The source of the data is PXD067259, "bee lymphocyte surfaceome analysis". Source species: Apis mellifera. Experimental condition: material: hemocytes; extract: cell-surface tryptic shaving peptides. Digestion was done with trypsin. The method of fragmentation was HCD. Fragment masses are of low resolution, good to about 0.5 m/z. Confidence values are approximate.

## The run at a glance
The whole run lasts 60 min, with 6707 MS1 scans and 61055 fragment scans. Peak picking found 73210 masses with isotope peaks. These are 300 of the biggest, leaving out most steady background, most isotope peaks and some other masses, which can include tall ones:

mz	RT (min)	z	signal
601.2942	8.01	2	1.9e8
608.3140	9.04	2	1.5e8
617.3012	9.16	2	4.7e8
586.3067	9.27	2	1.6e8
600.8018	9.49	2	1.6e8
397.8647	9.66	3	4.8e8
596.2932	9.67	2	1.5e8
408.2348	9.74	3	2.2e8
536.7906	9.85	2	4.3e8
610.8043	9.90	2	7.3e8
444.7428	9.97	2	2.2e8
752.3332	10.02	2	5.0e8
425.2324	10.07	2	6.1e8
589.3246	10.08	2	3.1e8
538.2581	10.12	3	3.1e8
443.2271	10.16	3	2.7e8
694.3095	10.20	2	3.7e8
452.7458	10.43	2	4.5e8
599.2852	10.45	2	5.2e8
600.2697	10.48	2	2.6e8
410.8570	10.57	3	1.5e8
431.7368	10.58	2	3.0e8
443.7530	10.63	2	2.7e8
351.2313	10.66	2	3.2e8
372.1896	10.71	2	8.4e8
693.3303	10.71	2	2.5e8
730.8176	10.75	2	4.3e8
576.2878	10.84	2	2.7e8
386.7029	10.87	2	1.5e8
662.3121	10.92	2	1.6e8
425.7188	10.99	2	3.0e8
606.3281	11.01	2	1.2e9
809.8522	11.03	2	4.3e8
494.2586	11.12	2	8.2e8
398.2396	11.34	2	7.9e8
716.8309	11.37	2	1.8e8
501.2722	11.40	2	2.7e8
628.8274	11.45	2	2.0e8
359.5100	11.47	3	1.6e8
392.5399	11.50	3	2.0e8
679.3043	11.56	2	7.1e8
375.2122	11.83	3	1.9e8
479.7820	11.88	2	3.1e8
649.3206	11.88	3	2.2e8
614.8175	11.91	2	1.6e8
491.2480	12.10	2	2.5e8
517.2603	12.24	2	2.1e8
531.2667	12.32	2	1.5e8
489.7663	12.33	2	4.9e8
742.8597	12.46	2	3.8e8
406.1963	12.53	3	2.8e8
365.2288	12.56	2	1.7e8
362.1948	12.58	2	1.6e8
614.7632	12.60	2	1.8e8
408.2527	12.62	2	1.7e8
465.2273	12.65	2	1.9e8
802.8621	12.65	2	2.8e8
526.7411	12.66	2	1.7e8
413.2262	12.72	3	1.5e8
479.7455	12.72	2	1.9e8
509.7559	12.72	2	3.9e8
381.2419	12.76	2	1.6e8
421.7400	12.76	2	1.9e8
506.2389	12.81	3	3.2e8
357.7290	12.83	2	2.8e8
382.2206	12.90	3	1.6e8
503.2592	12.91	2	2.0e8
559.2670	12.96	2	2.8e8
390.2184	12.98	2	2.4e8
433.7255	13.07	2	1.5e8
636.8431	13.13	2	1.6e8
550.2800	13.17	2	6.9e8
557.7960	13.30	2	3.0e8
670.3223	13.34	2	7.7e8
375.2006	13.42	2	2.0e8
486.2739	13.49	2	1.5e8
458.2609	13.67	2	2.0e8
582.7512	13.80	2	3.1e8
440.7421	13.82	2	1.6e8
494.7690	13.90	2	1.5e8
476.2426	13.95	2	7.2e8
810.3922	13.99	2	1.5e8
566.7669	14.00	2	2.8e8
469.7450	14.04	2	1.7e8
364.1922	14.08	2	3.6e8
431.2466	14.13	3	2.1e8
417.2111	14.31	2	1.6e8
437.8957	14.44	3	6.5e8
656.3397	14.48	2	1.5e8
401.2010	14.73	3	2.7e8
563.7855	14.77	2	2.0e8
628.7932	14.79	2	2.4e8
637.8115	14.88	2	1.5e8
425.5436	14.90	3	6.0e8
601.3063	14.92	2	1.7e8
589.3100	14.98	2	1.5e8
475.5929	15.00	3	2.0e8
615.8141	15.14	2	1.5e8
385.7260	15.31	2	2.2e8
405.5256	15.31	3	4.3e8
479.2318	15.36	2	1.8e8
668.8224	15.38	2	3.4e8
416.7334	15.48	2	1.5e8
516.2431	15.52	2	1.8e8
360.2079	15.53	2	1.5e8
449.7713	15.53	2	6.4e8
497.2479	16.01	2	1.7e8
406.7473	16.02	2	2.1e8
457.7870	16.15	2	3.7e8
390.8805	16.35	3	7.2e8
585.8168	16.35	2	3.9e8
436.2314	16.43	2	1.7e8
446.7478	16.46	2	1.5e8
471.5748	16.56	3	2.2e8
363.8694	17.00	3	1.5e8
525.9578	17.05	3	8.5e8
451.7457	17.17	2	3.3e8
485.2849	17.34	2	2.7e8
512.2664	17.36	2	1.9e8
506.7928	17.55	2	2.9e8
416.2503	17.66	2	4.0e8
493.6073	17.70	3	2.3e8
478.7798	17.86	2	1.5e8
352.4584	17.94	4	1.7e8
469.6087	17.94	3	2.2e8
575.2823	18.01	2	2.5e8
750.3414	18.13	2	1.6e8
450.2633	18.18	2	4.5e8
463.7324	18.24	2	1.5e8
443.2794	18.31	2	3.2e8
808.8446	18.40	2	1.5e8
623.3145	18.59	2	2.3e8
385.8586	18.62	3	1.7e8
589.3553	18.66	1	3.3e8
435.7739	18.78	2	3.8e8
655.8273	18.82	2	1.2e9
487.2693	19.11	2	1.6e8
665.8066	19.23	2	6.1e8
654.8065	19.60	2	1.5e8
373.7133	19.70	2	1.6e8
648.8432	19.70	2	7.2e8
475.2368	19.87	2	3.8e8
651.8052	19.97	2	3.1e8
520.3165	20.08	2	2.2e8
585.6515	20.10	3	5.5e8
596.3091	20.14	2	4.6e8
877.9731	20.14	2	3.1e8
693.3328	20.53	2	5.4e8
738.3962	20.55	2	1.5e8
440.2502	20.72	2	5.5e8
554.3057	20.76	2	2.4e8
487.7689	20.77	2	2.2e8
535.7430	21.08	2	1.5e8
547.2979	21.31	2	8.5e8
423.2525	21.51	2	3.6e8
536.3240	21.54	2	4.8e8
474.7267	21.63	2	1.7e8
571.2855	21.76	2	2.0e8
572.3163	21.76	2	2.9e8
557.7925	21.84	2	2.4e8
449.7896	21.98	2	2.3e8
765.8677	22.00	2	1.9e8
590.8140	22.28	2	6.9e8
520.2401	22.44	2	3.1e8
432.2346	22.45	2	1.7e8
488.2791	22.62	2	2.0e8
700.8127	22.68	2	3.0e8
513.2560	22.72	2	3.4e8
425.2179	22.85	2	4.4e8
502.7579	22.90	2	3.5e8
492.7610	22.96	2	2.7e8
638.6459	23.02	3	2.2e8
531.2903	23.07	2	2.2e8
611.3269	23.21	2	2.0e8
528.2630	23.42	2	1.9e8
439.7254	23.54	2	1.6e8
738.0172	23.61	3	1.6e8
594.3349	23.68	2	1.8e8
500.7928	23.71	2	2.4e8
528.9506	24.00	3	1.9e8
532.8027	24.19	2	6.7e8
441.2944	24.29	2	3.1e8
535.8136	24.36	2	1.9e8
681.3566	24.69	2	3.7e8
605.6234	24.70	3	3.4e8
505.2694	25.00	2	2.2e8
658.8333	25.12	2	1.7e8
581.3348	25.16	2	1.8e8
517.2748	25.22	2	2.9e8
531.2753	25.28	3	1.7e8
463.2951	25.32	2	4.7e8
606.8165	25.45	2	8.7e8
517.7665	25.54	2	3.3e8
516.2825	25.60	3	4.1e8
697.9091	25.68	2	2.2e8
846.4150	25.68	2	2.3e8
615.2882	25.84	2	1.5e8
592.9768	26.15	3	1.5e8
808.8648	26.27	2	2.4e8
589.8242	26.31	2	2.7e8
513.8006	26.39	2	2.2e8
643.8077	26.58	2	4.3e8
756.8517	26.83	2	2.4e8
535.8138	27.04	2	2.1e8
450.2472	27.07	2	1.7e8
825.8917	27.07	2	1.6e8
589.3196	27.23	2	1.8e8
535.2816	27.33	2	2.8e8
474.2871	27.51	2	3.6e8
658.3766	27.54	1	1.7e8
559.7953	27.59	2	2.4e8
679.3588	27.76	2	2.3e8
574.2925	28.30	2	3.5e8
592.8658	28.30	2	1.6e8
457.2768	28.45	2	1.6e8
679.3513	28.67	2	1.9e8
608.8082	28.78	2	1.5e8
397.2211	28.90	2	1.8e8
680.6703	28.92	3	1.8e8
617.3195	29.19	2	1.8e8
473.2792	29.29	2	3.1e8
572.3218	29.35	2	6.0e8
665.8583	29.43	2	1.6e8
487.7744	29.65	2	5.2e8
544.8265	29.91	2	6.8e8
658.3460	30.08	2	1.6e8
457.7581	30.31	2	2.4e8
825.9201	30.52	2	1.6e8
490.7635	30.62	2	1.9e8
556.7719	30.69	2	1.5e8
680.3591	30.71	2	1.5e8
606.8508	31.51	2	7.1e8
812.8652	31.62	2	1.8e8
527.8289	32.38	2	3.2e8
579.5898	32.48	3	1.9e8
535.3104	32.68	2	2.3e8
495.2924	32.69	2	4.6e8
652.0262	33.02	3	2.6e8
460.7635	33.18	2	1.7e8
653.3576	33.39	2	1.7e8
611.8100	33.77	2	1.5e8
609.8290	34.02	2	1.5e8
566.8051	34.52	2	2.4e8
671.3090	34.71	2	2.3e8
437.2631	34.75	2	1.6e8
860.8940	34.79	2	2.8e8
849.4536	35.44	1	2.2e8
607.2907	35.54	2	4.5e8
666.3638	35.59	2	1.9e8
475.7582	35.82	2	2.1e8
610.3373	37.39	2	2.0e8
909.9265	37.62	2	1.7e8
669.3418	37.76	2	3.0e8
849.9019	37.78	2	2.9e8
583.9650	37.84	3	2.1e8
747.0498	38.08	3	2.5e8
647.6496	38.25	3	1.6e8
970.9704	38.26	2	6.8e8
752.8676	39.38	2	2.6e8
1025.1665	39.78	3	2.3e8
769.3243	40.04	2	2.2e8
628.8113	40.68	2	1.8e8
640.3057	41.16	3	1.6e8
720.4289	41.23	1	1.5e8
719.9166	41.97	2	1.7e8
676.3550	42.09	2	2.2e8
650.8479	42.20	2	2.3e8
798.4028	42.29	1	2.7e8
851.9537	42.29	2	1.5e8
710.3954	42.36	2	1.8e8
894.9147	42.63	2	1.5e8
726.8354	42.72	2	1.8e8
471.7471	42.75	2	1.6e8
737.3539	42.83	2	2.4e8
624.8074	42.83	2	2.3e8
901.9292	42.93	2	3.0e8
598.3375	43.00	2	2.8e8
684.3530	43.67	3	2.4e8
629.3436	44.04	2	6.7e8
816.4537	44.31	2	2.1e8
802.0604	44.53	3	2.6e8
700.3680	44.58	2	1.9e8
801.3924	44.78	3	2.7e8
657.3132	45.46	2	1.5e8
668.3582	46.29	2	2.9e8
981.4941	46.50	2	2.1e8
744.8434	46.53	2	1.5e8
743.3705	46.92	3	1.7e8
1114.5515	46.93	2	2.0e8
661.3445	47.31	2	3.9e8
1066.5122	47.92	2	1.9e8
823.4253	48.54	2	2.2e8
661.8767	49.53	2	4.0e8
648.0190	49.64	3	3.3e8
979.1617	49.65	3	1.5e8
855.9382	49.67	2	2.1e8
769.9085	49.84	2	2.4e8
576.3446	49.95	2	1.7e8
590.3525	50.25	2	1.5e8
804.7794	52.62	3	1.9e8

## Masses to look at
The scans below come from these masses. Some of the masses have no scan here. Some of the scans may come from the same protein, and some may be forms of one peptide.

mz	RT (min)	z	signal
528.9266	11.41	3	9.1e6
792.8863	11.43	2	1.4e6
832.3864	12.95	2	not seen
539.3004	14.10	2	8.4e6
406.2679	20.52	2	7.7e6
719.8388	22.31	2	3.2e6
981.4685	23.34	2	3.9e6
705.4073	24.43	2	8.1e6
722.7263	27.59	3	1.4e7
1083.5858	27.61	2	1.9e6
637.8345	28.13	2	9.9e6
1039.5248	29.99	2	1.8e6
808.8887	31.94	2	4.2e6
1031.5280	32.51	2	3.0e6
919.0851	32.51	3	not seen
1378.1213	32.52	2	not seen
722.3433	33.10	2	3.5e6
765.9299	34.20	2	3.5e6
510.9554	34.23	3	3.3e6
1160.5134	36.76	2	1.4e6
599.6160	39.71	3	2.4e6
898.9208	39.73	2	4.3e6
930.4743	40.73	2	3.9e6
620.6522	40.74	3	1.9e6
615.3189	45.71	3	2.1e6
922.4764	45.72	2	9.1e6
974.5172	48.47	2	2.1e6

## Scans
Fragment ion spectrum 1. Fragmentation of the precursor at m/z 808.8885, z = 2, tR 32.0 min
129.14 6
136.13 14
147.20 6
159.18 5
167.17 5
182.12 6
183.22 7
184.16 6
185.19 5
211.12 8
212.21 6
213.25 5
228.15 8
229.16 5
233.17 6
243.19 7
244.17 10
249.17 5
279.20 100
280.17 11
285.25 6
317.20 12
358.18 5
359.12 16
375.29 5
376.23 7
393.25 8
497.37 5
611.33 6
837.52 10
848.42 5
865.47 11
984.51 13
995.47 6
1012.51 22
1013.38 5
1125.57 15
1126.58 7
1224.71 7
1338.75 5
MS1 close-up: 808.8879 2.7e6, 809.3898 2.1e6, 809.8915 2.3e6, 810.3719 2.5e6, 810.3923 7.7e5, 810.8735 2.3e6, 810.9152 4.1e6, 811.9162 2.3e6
Peptide: LNQDQEHFLVNPY (secure)
Protein: Protein hu-li tai shao isoform X2 (LOC409713, A0A7M7GRZ7)
Ions assigned:
182.12 → y1
279.20 → y2
393.25 → y3
228.15 → b2
865.47 → b7
1012.51 → b8
1125.57 → b9
1224.71 → b10
1338.75 → b11
375.29 → y3-H2O
376.23 → y3-NH3
211.12 → b2-NH3
848.42 → b7-NH3
995.47 → b8-NH3
837.52 → a7
984.51 → a8
136.13 → immonium Y
1013.38 → b8 M+1
1126.58 → b9 M+1

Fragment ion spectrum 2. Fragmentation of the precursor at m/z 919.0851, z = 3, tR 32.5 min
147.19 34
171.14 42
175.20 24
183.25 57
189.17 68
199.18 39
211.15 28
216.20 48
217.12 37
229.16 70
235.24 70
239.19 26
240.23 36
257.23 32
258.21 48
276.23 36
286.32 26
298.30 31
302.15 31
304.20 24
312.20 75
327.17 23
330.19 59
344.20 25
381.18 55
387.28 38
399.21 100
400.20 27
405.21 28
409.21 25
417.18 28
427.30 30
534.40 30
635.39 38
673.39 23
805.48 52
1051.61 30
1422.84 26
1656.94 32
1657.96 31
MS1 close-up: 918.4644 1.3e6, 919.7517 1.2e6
Peptide: (ac)-ADTSQQPLSEPHTNGVMDGLTEEEK (secure)
Protein: Protein hu-li tai shao isoform X2 (LOC409713, A0A7M7GRZ7)
Ions assigned:
147.19 → y1
276.23 → y2
405.21 → y3
534.40 → y4
635.39 → y5
805.48 → y7
1051.61 → y9
1422.84 → y13
1656.94 → y15
229.16 → b2
330.19 → b3
417.18 → b4
673.39 → b6
258.21 → y2-H2O
387.28 → y3-H2O
211.15 → b2-H2O
312.20 → b3-H2O
399.21 → b4-H2O
302.15 → a3
400.20 → b4-H2O M+1
1657.96 → y15 M+1

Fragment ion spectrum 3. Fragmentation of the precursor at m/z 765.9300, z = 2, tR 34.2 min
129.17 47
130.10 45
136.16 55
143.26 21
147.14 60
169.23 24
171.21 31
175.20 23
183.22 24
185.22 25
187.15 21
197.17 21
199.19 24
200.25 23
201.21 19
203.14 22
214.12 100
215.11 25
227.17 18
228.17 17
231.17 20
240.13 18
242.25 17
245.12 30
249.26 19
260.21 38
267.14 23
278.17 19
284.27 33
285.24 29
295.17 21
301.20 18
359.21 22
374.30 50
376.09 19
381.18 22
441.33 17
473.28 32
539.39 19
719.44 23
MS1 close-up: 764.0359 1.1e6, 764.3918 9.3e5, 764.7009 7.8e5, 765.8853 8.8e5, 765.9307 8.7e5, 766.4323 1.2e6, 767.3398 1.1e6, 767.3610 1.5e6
Peptide: GLLYHEVTASSLIK (favoured)
Protein: Protein hu-li tai shao isoform X2 (LOC409713, A0A7M7GRZ7), if the peptide is right
Ions assigned:
147.14 → y1
260.21 → y2
719.44 → y7
171.21 → b2
284.27 → b3
129.17 → y1-H2O
242.25 → y2-H2O
136.16 → immonium Y

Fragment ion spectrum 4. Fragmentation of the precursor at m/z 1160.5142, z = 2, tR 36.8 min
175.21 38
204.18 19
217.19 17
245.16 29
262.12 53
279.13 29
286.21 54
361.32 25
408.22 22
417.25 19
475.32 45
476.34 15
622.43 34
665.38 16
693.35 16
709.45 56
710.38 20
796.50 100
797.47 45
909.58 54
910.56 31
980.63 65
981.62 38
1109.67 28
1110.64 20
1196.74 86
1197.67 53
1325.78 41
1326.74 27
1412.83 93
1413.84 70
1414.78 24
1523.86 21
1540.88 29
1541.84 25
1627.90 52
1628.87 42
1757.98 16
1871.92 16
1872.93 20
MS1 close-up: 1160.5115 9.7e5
Peptide: GDIYDESQSESEALSSFNVSR (secure)
Protein: Protein hu-li tai shao isoform X2 (LOC409713, A0A7M7GRZ7)
Ions assigned:
175.21 → y1
262.12 → y2
361.32 → y3
475.32 → y4
622.43 → y5
709.45 → y6
796.50 → y7
909.58 → y8
980.63 → y9
1109.67 → y10
1196.74 → y11
1325.78 → y12
1412.83 → y13
1540.88 → y14
1627.90 → y15
1871.92 → y17
286.21 → b3
693.35 → b6
245.16 → y2-NH3
1523.86 → y14-NH3
665.38 → a6
476.34 → y4 M+1
710.38 → y6 M+1
797.47 → y7 M+1
910.56 → y8 M+1
981.62 → y9 M+1
1110.64 → y10 M+1
1197.67 → y11 M+1
1326.74 → y12 M+1
1413.84 → y13 M+1
1541.84 → y14 M+1
1628.87 → y15 M+1
1872.93 → y17 M+1

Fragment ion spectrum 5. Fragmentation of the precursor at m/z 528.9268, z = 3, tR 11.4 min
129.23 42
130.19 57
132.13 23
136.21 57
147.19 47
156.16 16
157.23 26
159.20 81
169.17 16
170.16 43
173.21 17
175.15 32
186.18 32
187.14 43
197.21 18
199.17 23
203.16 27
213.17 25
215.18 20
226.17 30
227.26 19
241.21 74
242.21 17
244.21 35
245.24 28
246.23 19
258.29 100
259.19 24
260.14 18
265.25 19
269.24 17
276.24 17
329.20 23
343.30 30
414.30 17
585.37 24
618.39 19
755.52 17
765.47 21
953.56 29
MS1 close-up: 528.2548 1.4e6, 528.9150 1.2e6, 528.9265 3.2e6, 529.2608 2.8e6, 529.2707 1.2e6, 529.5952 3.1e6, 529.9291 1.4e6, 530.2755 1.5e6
Peptide: WVSDGSPTHSSTPVK (probable)
Protein: Protein hu-li tai shao isoform X2 (LOC409713, A0A7M7GRZ7)
Ions assigned:
147.19 → y1
343.30 → y3
618.39 → y6
755.52 → y7
953.56 → y9
129.23 → y1-H2O
258.29 → a2
159.20 → immonium W

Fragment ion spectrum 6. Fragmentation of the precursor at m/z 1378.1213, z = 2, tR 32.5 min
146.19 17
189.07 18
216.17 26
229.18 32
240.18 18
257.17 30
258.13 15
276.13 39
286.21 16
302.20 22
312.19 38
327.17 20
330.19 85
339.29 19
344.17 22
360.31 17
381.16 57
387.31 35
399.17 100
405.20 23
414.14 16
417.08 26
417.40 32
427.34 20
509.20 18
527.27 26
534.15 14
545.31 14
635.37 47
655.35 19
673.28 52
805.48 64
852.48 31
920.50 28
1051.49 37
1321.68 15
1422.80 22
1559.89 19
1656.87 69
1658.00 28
The same neutral mass as scan 2, in a different charge state and at about the same time. Shared peaks include scan 2's y2, y3, y4, y5, y7, y9, y13 and y15.
Peptide: (ac)-ADTSQQPLSEPHTNGVMDGLTEEEK (secure)
Protein: Protein hu-li tai shao isoform X2 (LOC409713, A0A7M7GRZ7)
Ions assigned:
276.13 → y2
405.20 → y3
534.15 → y4
635.37 → y5
805.48 → y7
920.50 → y8
1051.49 → y9
1321.68 → y12
1422.80 → y13
1559.89 → y14
1656.87 → y15
229.18 → b2
330.19 → b3
417.40 → b4
545.31 → b5
673.28 → b6
312.19 → b3-H2O
399.17 → b4-H2O
527.27 → b5-H2O
655.35 → b6-H2O
302.20 → a3
1658.00 → y15 M+1

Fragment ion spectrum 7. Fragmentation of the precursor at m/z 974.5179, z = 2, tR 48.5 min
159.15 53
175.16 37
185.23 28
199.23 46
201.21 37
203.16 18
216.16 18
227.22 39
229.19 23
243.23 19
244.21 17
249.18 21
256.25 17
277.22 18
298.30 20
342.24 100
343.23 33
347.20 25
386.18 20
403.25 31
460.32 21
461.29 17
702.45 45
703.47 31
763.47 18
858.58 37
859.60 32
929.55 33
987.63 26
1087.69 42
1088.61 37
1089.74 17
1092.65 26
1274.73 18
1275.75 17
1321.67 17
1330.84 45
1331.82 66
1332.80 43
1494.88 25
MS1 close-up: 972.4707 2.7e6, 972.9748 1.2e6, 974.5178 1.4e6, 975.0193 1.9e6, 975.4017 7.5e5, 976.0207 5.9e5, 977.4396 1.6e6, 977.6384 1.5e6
Peptide: LLDLYGWTQGVGGQITAR (secure)
Protein: Protein hu-li tai shao isoform X2 (LOC409713, A0A7M7GRZ7)
Ions assigned:
175.16 → y1
347.20 → y3
460.32 → y4
702.45 → y7
858.58 → y9
1087.69 → y11
1330.84 → y13
227.22 → b2
342.24 → b3
229.19 → y2-NH3
199.23 → a2
159.15 → immonium W

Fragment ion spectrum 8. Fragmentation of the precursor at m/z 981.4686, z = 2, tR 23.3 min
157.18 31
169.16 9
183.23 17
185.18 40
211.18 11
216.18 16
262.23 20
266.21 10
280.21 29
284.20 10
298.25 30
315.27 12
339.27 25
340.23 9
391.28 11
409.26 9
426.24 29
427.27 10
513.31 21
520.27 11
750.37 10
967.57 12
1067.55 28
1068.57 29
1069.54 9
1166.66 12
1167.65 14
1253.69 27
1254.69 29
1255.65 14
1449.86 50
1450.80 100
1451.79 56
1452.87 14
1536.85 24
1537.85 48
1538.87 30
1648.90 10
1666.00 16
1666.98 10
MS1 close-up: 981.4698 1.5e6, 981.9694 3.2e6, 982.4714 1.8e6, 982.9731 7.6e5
Peptide: SPIQSPVSVTSETEEESR (secure)
Protein: Protein hu-li tai shao isoform X2 (LOC409713, A0A7M7GRZ7)
Ions assigned:
262.23 → y2
391.28 → y3
520.27 → y4
750.37 → y6
1067.55 → y9
1166.66 → y10
1253.69 → y11
1449.86 → y13
1536.85 → y14
185.18 → b2
298.25 → b3
426.24 → b4
513.31 → b5
280.21 → b3-H2O
409.26 → b4-NH3
157.18 → a2
427.27 → b4 M+1

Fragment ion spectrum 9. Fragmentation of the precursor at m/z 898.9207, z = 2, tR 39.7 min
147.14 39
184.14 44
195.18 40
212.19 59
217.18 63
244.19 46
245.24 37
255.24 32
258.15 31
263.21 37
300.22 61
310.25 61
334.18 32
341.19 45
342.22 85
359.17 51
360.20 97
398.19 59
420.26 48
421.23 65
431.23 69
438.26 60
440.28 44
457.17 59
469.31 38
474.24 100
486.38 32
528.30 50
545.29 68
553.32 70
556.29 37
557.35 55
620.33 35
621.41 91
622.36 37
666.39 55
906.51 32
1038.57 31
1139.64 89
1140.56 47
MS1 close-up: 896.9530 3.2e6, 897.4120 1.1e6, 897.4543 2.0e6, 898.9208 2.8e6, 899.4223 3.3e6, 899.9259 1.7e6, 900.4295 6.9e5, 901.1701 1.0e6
Peptide: NPFDAITDQELDQYK (secure)
Protein: Protein hu-li tai shao isoform X2 (LOC409713, A0A7M7GRZ7)
Ions assigned:
147.14 → y1
310.25 → y2
438.26 → y3
553.32 → y4
666.39 → y5
1038.57 → y8
1139.64 → y9
212.19 → b2
359.17 → b3
474.24 → b4
545.29 → b5
420.26 → y3-H2O
341.19 → b3-H2O
342.22 → b3-NH3
528.30 → b5-NH3
184.14 → a2
1140.56 → y9 M+1

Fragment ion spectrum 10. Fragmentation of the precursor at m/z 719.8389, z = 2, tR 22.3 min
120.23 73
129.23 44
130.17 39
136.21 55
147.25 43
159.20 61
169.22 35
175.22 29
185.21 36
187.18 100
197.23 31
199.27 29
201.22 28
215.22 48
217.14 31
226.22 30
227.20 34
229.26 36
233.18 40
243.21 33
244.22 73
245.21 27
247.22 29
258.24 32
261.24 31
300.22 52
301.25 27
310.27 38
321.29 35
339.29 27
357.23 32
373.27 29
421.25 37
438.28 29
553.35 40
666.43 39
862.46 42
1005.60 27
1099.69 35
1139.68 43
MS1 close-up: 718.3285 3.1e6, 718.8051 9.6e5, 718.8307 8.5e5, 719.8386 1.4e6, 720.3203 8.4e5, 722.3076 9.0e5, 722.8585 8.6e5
Against scan 9, the neutral mass is about 358.16 Da lighter. Recurring here: scan 9's y1, y2, y3, y4, y5 and y9. Moved by the same mass: scan 9's b5 to 187.18 (b2 here).
Peptide: DAITDQELDQYK (secure)
Protein: Protein hu-li tai shao isoform X2 (LOC409713, A0A7M7GRZ7)
Ions assigned:
147.25 → y1
310.27 → y2
438.28 → y3
553.35 → y4
666.43 → y5
1139.68 → y9
187.18 → b2
300.22 → b3
129.23 → y1-H2O
169.22 → b2-H2O
159.20 → a2
373.27 → a4
136.21 → immonium Y

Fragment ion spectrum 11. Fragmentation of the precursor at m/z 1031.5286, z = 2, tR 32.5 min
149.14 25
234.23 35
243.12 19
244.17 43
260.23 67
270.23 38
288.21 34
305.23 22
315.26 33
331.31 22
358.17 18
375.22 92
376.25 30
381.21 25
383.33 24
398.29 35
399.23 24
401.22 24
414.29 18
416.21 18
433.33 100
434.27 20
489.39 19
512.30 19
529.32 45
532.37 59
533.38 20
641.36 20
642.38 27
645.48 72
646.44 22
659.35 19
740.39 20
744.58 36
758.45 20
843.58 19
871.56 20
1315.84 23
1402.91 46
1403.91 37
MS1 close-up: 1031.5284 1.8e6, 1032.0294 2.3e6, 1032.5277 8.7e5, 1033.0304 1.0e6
Peptide: MQDATISGTGEQVVLVGAASK (secure)
Protein: Protein hu-li tai shao isoform X2 (LOC409713, A0A7M7GRZ7)
Ions assigned:
234.23 → y2
305.23 → y3
433.33 → y5
532.37 → y6
645.48 → y7
744.58 → y8
843.58 → y9
1315.84 → y14
1402.91 → y15
758.45 → y16 2+
260.23 → b2
375.22 → b3
288.21 → y3-NH3
416.21 → y5-NH3
243.12 → b2-NH3
358.17 → b3-NH3
529.32 → b5-H2O
642.38 → b6-H2O
434.27 → y5 M+1
533.38 → y6 M+1
646.44 → y7 M+1
1403.91 → y15 M+1

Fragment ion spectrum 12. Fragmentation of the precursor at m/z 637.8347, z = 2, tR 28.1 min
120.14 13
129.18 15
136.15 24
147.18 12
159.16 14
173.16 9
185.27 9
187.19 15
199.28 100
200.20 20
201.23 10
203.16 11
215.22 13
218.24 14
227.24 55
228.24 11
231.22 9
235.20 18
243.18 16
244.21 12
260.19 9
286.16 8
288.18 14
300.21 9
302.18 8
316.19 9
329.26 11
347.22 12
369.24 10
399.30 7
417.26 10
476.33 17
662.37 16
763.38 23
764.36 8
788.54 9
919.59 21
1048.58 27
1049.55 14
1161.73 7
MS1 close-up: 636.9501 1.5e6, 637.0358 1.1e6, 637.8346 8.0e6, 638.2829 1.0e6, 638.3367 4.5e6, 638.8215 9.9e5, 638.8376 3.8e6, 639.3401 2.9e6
Peptide: ILEGVTWEEAK (secure)
Protein: Protein hu-li tai shao isoform X2 (LOC409713, A0A7M7GRZ7)
Ions assigned:
147.18 → y1
218.24 → y2
347.22 → y3
476.33 → y4
662.37 → y5
763.38 → y6
919.59 → y8
1048.58 → y9
1161.73 → y10
227.24 → b2
129.18 → y1-H2O
329.26 → y3-H2O
199.28 → a2
159.16 → immonium W
764.36 → y6 M+1
1049.55 → y9 M+1

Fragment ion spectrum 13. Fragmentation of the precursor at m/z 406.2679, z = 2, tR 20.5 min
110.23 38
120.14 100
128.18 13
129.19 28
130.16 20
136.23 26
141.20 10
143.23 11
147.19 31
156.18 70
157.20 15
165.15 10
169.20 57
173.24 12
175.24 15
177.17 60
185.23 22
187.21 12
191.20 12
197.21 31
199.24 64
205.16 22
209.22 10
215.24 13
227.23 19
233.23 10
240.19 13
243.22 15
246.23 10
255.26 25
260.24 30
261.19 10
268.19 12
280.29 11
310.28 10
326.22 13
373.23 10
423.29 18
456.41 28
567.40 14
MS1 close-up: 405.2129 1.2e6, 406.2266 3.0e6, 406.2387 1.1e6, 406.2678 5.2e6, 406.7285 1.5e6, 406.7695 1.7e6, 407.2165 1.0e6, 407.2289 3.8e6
Peptide: LIEPVIK (uncertain)
Ions assigned:
147.19 → y1
260.24 → y2
456.41 → y4
227.23 → b2
129.19 → y1-H2O
243.22 → y2-NH3
209.22 → b2-H2O
199.24 → a2

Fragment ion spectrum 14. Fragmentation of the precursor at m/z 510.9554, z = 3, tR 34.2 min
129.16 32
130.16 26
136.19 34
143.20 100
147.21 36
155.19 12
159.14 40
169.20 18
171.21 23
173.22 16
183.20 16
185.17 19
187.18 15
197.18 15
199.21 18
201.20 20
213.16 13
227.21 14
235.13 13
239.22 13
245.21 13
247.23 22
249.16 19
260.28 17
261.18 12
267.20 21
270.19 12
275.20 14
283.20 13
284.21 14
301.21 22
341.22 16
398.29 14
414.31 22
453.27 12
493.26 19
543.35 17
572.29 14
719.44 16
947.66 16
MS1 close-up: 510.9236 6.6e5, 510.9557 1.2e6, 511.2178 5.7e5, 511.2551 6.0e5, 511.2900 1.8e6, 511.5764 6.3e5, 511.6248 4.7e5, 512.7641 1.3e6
Peptide: GLLYHEVTASSLIK (secure)
Protein: Protein hu-li tai shao isoform X2 (LOC409713, A0A7M7GRZ7)
Ions assigned:
147.21 → y1
260.28 → y2
187.18 → y3 2+
719.44 → y7
947.66 → y9
171.21 → b2
284.21 → b3
129.16 → y1-H2O
143.20 → a2
136.19 → immonium Y

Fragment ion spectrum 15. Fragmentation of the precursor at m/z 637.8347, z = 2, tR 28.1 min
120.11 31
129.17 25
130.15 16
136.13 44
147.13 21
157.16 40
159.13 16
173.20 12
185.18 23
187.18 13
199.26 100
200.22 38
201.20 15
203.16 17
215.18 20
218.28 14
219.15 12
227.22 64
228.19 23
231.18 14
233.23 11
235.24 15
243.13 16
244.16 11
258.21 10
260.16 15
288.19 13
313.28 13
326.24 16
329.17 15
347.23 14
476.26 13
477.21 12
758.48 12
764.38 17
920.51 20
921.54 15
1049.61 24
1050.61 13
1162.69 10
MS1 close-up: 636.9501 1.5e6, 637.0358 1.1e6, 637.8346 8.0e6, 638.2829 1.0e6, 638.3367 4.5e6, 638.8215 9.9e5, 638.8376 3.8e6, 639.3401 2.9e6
The same precursor as scan 12 and at about the same time. Recurring here: scan 12's b2, y1, y2, y3 and y4.
Peptide: ILEGVTWEEAK (secure)
Protein: Protein hu-li tai shao isoform X2 (LOC409713, A0A7M7GRZ7)
Ions assigned:
147.13 → y1
218.28 → y2
347.23 → y3
476.26 → y4
227.22 → b2
129.17 → y1-H2O
329.17 → y3-H2O
199.26 → a2
159.13 → immonium W

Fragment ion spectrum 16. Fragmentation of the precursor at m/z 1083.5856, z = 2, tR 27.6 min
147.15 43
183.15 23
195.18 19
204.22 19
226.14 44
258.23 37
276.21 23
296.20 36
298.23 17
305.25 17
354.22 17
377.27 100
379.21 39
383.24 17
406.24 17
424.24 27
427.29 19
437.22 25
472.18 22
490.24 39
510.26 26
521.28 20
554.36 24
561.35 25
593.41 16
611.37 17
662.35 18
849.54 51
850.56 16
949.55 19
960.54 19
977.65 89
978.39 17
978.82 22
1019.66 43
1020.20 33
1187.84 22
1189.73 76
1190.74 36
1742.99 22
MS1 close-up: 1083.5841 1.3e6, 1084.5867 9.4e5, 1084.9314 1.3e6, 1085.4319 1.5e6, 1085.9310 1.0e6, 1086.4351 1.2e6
Peptide: KPPTPQQTVPISETTALTEK (secure)
Protein: Protein hu-li tai shao isoform X2 (LOC409713, A0A7M7GRZ7)
Ions assigned:
147.15 → y1
276.21 → y2
377.27 → y3
490.24 → y4
561.35 → y5
662.35 → y6
1189.73 → y11
1742.99 → y16
1019.66 → y19 2+
226.14 → b2
424.24 → b4
521.28 → b5
977.65 → b9
1187.84 → b11
258.23 → y2-H2O
472.18 → y4-H2O
305.25 → b3-H2O
406.24 → b4-H2O
960.54 → b9-NH3
949.55 → a9
1190.74 → y11 M+1

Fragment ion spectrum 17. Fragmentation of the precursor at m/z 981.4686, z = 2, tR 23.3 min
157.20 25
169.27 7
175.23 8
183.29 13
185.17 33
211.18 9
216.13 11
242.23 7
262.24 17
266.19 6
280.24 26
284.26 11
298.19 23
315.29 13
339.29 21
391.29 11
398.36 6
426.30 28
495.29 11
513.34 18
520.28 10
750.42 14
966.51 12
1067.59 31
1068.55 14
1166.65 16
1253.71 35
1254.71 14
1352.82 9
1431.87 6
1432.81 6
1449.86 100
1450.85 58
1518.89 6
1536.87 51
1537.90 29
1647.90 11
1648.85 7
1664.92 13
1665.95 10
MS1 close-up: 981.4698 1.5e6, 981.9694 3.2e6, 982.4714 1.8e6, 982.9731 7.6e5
The same precursor as scan 8 and at about the same time. The peaks in common include scan 8's y3, y4, y6, y9, y10, y11, y13 and y14.
Peptide: SPIQSPVSVTSETEEESR (secure)
Protein: Protein hu-li tai shao isoform X2 (LOC409713, A0A7M7GRZ7)
Ions assigned:
175.23 → y1
262.24 → y2
391.29 → y3
520.28 → y4
750.42 → y6
966.51 → y8
1067.59 → y9
1166.65 → y10
1253.71 → y11
1352.82 → y12
1449.86 → y13
1536.87 → y14
1664.92 → y15
185.17 → b2
298.19 → b3
426.30 → b4
513.34 → b5
1431.87 → y13-H2O
1518.89 → y14-H2O
1647.90 → y15-NH3
280.24 → b3-H2O
495.29 → b5-H2O
398.36 → a4
157.20 → a2 or y1-H2O
1068.55 → y9 M+1
1254.71 → y11 M+1
1450.85 → y13 M+1
1537.90 → y14 M+1
1648.85 → y15-NH3 M+1
1665.95 → y15 M+1

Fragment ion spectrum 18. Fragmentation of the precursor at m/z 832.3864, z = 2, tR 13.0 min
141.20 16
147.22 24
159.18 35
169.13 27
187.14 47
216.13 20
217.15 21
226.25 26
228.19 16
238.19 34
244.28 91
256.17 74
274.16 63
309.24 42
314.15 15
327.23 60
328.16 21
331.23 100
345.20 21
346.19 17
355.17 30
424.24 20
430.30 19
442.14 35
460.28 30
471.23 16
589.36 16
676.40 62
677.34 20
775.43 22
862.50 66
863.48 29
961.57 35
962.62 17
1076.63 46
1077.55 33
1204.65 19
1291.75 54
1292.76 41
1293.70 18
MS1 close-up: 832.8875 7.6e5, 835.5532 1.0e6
Peptide: EGSVSQDVSVSEESPK (secure)
Protein: Protein hu-li tai shao isoform X2 (LOC409713, A0A7M7GRZ7)
Ions assigned:
147.22 → y1
244.28 → y2
331.23 → y3
589.36 → y5
676.40 → y6
775.43 → y7
862.50 → y8
961.57 → y9
1076.63 → y10
1291.75 → y12
187.14 → b2
274.16 → b3
226.25 → y2-H2O
169.13 → b2-H2O
256.17 → b3-H2O
355.17 → b4-H2O
159.18 → a2
345.20 → a4
460.28 → y4 or b5
1204.65 → y11 or b12
677.34 → y6 M+1
863.48 → y8 M+1
962.62 → y9 M+1
1077.55 → y10 M+1
1292.76 → y12 M+1

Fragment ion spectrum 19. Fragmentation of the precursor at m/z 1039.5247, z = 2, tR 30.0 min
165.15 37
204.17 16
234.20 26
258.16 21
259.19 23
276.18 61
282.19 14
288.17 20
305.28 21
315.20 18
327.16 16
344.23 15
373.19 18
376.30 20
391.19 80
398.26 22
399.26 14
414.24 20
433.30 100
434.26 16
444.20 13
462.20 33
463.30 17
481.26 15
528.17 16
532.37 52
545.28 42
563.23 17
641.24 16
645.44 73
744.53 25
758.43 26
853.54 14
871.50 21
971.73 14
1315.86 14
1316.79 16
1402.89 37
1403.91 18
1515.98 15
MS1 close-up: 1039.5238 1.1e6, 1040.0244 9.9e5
Against scan 11, this peptide measures about 15.99 Da heavier. The peaks in common include that scan's y3, y5, y6, y7, y8, y14, y15 and y16 2+. Moved by the same mass: scan 11's b2 to 276.18, b3 to 391.19.
Peptide: M(ox)QDATISGTGEQVVLVGAASK (secure)
Protein: Protein hu-li tai shao isoform X2 (LOC409713, A0A7M7GRZ7)
Ions assigned:
234.20 → y2
305.28 → y3
376.30 → y4
433.30 → y5
532.37 → y6
645.44 → y7
744.53 → y8
971.73 → y10
1315.86 → y14
1402.89 → y15
1515.98 → y16
758.43 → y16 2+
276.18 → b2
391.19 → b3
462.20 → b4
563.23 → b5
288.17 → y3-NH3
258.16 → b2-H2O
259.19 → b2-NH3
373.19 → b3-H2O
444.20 → b4-H2O
545.28 → b5-H2O
1403.91 → y15 M+1

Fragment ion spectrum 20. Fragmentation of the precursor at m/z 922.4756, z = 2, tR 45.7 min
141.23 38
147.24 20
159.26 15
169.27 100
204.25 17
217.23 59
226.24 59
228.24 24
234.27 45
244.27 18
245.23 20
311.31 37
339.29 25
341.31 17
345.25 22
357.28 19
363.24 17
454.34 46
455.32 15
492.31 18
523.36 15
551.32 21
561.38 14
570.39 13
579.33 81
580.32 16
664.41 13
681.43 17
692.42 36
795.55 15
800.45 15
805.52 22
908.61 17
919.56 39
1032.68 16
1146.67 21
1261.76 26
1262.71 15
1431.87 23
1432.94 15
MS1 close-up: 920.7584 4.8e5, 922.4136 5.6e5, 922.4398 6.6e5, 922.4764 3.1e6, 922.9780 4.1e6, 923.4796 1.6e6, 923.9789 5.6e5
Peptide: LMPAGLDNLNLISEESK (secure)
Protein: Protein hu-li tai shao isoform X2 (LOC409713, A0A7M7GRZ7)
Ions assigned:
147.24 → y1
234.27 → y2
363.24 → y3
492.31 → y4
579.33 → y5
692.42 → y6
805.52 → y7
919.56 → y8
1032.68 → y9
1146.67 → y10
1261.76 → y11
1431.87 → y13
800.45 → y15 2+
245.23 → b2
345.25 → y3-H2O
561.38 → y5-H2O
681.43 → b7-NH3
795.55 → b8-NH3
908.61 → b9-NH3
217.23 → a2
580.32 → y5 M+1
1262.71 → y11 M+1
1432.94 → y13 M+1

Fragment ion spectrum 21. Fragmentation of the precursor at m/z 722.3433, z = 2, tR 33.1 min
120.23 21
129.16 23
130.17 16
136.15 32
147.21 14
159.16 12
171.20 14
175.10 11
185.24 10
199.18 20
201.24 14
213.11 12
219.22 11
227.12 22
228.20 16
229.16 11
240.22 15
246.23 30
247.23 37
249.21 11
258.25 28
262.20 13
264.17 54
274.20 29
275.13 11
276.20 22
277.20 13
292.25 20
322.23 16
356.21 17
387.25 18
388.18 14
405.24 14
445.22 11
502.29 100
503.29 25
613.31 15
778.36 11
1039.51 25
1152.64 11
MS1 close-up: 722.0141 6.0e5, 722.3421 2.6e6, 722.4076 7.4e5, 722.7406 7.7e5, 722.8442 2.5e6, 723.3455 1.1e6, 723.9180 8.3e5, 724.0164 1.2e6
Peptide: QYIGGFFEPEEK (secure)
Protein: Protein hu-li tai shao isoform X2 (LOC409713, A0A7M7GRZ7)
Ions assigned:
147.21 → y1
276.20 → y2
502.29 → y4
778.36 → y6
1152.64 → y10
292.25 → b2
129.16 → y1-H2O
258.25 → y2-H2O
613.31 → y5-H2O
274.20 → b2-H2O
445.22 → b4-NH3
264.17 → a2
387.25 → b3-H2O or y3-H2O
405.24 → y3 or b3
1039.51 → y9 or b9
120.23 → immonium F
136.15 → immonium Y
503.29 → y4 M+1

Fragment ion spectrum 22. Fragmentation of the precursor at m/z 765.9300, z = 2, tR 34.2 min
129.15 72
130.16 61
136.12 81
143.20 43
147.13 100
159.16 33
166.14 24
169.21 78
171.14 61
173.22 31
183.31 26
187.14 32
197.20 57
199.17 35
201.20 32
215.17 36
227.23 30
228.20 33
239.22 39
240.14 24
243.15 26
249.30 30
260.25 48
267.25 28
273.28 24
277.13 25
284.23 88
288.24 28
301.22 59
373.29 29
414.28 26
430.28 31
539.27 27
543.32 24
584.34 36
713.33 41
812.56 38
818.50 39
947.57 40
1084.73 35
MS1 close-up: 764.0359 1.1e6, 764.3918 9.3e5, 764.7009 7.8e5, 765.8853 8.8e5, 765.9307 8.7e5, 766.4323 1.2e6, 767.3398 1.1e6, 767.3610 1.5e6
The same neutral mass as scan 14, at another charge and at about the same time. The peaks in common include scan 14's b2, b3, y1, y2 and y9.
Peptide: GLLYHEVTASSLIK (secure)
Protein: Protein hu-li tai shao isoform X2 (LOC409713, A0A7M7GRZ7)
Ions assigned:
147.13 → y1
260.25 → y2
373.29 → y3
818.50 → y8
947.57 → y9
1084.73 → y10
171.14 → b2
284.23 → b3
584.34 → b5
713.33 → b6
812.56 → b7
129.15 → y1-H2O
243.15 → y2-NH3
267.25 → b3-NH3
143.20 → a2
136.12 → immonium Y

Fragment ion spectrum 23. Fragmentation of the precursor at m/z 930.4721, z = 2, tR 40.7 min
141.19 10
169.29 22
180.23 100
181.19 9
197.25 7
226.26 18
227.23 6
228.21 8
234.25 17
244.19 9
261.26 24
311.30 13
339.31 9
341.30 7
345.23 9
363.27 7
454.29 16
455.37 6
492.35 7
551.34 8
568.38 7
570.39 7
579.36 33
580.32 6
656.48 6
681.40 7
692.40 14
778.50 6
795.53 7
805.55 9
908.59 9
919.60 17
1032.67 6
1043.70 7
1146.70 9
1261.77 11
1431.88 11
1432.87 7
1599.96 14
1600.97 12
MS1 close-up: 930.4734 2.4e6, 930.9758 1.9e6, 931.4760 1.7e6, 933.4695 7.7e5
Against scan 20, the neutral mass is about 15.99 Da heavier. Shared peaks include scan 20's y5, y6, y7, y8, y9, y10, y11 and y13. Moved by the same mass: scan 20's b2 to 261.26.
Peptide: LM(ox)PAGLDNLNLISEESK (secure)
Protein: Protein hu-li tai shao isoform X2 (LOC409713, A0A7M7GRZ7)
Ions assigned:
234.25 → y2
363.27 → y3
492.35 → y4
579.36 → y5
692.40 → y6
805.55 → y7
919.60 → y8
1032.67 → y9
1146.70 → y10
1261.77 → y11
1431.88 → y13
1599.96 → y15
261.26 → b2
345.23 → y3-H2O
244.19 → b2-NH3
341.30 → b3-NH3
580.32 → y5 M+1
1432.87 → y13 M+1
1600.97 → y15 M+1

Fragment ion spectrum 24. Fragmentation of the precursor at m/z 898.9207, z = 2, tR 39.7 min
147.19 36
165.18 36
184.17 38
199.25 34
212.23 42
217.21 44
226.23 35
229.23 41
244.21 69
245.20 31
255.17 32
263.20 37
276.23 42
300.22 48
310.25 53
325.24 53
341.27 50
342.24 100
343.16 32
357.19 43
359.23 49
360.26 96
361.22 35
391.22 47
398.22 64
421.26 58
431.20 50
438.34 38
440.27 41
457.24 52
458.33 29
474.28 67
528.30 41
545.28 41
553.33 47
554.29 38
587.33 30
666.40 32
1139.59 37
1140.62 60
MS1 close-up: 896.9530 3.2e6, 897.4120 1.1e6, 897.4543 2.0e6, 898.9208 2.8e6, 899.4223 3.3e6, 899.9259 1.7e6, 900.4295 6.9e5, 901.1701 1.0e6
The same precursor as scan 9 and at about the same time. The peaks in common include that scan's b4, b5, y1, y2, y3, y4, y5 and y9.
Peptide: NPFDAITDQELDQYK (secure)
Protein: Protein hu-li tai shao isoform X2 (LOC409713, A0A7M7GRZ7)
Ions assigned:
147.19 → y1
310.25 → y2
438.34 → y3
553.33 → y4
666.40 → y5
1139.59 → y9
212.23 → b2
359.23 → b3
474.28 → b4
545.28 → b5
341.27 → b3-H2O
342.24 → b3-NH3
457.24 → b4-NH3
528.30 → b5-NH3
184.17 → a2

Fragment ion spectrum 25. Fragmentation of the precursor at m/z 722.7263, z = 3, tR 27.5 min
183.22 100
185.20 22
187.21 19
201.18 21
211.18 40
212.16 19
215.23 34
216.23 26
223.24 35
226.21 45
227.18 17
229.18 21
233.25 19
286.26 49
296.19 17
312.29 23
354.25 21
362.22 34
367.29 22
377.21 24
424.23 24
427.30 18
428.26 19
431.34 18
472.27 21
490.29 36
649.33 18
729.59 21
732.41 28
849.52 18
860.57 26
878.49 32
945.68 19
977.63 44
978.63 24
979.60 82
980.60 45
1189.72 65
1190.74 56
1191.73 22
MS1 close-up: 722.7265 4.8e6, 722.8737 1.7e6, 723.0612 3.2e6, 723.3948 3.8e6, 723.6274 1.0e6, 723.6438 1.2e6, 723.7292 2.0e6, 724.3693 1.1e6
Same neutral mass as scan 16, in a different charge state and at about the same time. Recurring here: that scan's b2, b4, b9, y3, y4 and y11.
Peptide: KPPTPQQTVPISETTALTEK (probable)
Protein: Protein hu-li tai shao isoform X2 (LOC409713, A0A7M7GRZ7)
Ions assigned:
377.21 → y3
490.29 → y4
979.60 → y9
1189.72 → y11
226.21 → b2
424.23 → b4
649.33 → b6
878.49 → b8
977.63 → b9
472.27 → y4-H2O
860.57 → b8-H2O
978.63 → b9 M+1
980.60 → y9 M+1
1190.74 → y11 M+1

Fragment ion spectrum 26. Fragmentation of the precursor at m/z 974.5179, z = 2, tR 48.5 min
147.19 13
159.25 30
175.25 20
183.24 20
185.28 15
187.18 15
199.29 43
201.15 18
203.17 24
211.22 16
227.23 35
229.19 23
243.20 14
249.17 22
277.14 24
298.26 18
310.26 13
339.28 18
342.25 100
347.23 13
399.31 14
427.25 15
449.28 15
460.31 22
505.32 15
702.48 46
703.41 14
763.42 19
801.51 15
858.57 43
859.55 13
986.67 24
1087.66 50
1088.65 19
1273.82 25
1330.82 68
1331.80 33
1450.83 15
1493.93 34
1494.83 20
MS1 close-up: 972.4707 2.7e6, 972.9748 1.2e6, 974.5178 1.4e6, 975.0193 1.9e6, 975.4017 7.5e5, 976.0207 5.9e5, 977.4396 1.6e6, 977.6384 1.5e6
Same precursor as scan 7 and at about the same time. Shared peaks include that scan's b3, y1, y3, y4, y7, y9, y11 and y13.
Peptide: LLDLYGWTQGVGGQITAR (secure)
Protein: Protein hu-li tai shao isoform X2 (LOC409713, A0A7M7GRZ7)
Ions assigned:
175.25 → y1
347.23 → y3
460.31 → y4
702.48 → y7
801.51 → y8
858.57 → y9
986.67 → y10
1087.66 → y11
1273.82 → y12
1330.82 → y13
1493.93 → y14
227.23 → b2
342.25 → b3
229.19 → y2-NH3
199.29 → a2
159.25 → immonium W
703.41 → y7 M+1
859.55 → y9 M+1
1088.65 → y11 M+1
1331.80 → y13 M+1
1494.83 → y14 M+1

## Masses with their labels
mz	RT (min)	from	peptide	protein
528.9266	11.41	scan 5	WVSDGSPTHSSTPVK	Protein hu-li tai shao isoform X2 (A0A7M7GRZ7)
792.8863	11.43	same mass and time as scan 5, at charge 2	WVSDGSPTHSSTPVK	Protein hu-li tai shao isoform X2 (A0A7M7GRZ7)
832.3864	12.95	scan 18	EGSVSQDVSVSEESPK	Protein hu-li tai shao isoform X2 (A0A7M7GRZ7)
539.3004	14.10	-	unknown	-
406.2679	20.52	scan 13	LIEPVIK (uncertain)	-
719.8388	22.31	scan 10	DAITDQELDQYK	Protein hu-li tai shao isoform X2 (A0A7M7GRZ7)
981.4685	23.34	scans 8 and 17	SPIQSPVSVTSETEEESR	Protein hu-li tai shao isoform X2 (A0A7M7GRZ7)
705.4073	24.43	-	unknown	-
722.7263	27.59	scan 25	KPPTPQQTVPISETTALTEK	Protein hu-li tai shao isoform X2 (A0A7M7GRZ7)
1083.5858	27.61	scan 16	KPPTPQQTVPISETTALTEK	Protein hu-li tai shao isoform X2 (A0A7M7GRZ7)
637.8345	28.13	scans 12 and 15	ILEGVTWEEAK	Protein hu-li tai shao isoform X2 (A0A7M7GRZ7)
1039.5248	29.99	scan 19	M(ox)QDATISGTGEQVVLVGAASK	Protein hu-li tai shao isoform X2 (A0A7M7GRZ7)
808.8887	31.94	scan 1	LNQDQEHFLVNPY	Protein hu-li tai shao isoform X2 (A0A7M7GRZ7)
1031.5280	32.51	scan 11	MQDATISGTGEQVVLVGAASK	Protein hu-li tai shao isoform X2 (A0A7M7GRZ7)
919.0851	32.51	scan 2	(ac)-ADTSQQPLSEPHTNGVMDGLTEEEK	Protein hu-li tai shao isoform X2 (A0A7M7GRZ7)
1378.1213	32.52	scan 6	(ac)-ADTSQQPLSEPHTNGVMDGLTEEEK	Protein hu-li tai shao isoform X2 (A0A7M7GRZ7)
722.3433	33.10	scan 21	QYIGGFFEPEEK	Protein hu-li tai shao isoform X2 (A0A7M7GRZ7)
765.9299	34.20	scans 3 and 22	GLLYHEVTASSLIK	Protein hu-li tai shao isoform X2 (A0A7M7GRZ7)
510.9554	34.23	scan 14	GLLYHEVTASSLIK	Protein hu-li tai shao isoform X2 (A0A7M7GRZ7)
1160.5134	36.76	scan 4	GDIYDESQSESEALSSFNVSR	Protein hu-li tai shao isoform X2 (A0A7M7GRZ7)
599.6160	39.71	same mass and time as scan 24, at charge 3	NPFDAITDQELDQYK	Protein hu-li tai shao isoform X2 (A0A7M7GRZ7)
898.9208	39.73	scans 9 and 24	NPFDAITDQELDQYK	Protein hu-li tai shao isoform X2 (A0A7M7GRZ7)
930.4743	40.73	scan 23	LM(ox)PAGLDNLNLISEESK	Protein hu-li tai shao isoform X2 (A0A7M7GRZ7)
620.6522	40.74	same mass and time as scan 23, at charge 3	LM(ox)PAGLDNLNLISEESK	Protein hu-li tai shao isoform X2 (A0A7M7GRZ7)
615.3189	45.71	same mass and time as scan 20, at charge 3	LMPAGLDNLNLISEESK	Protein hu-li tai shao isoform X2 (A0A7M7GRZ7)
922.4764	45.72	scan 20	LMPAGLDNLNLISEESK	Protein hu-li tai shao isoform X2 (A0A7M7GRZ7)
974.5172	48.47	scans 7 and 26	LLDLYGWTQGVGGQITAR	Protein hu-li tai shao isoform X2 (A0A7M7GRZ7)

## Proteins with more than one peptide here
- Scans 1, 2, 4, 5, 6, 7, 8, 9, 10, 11, 12, 14, 15, 16, 17, 18, 19, 20, 21, 22, 23, 24, 25 and 26: 15 peptides of Protein hu-li tai shao isoform X2 (LOC409713, A0A7M7GRZ7). These scans cover residues 2-26, 134-178, 251-262, 310-326, 335-354, 462-476, 517-527, 529-549, 570-584, 593-613, 623-640 and 688-703 of its 730 residues. Scan 3 may belong here too.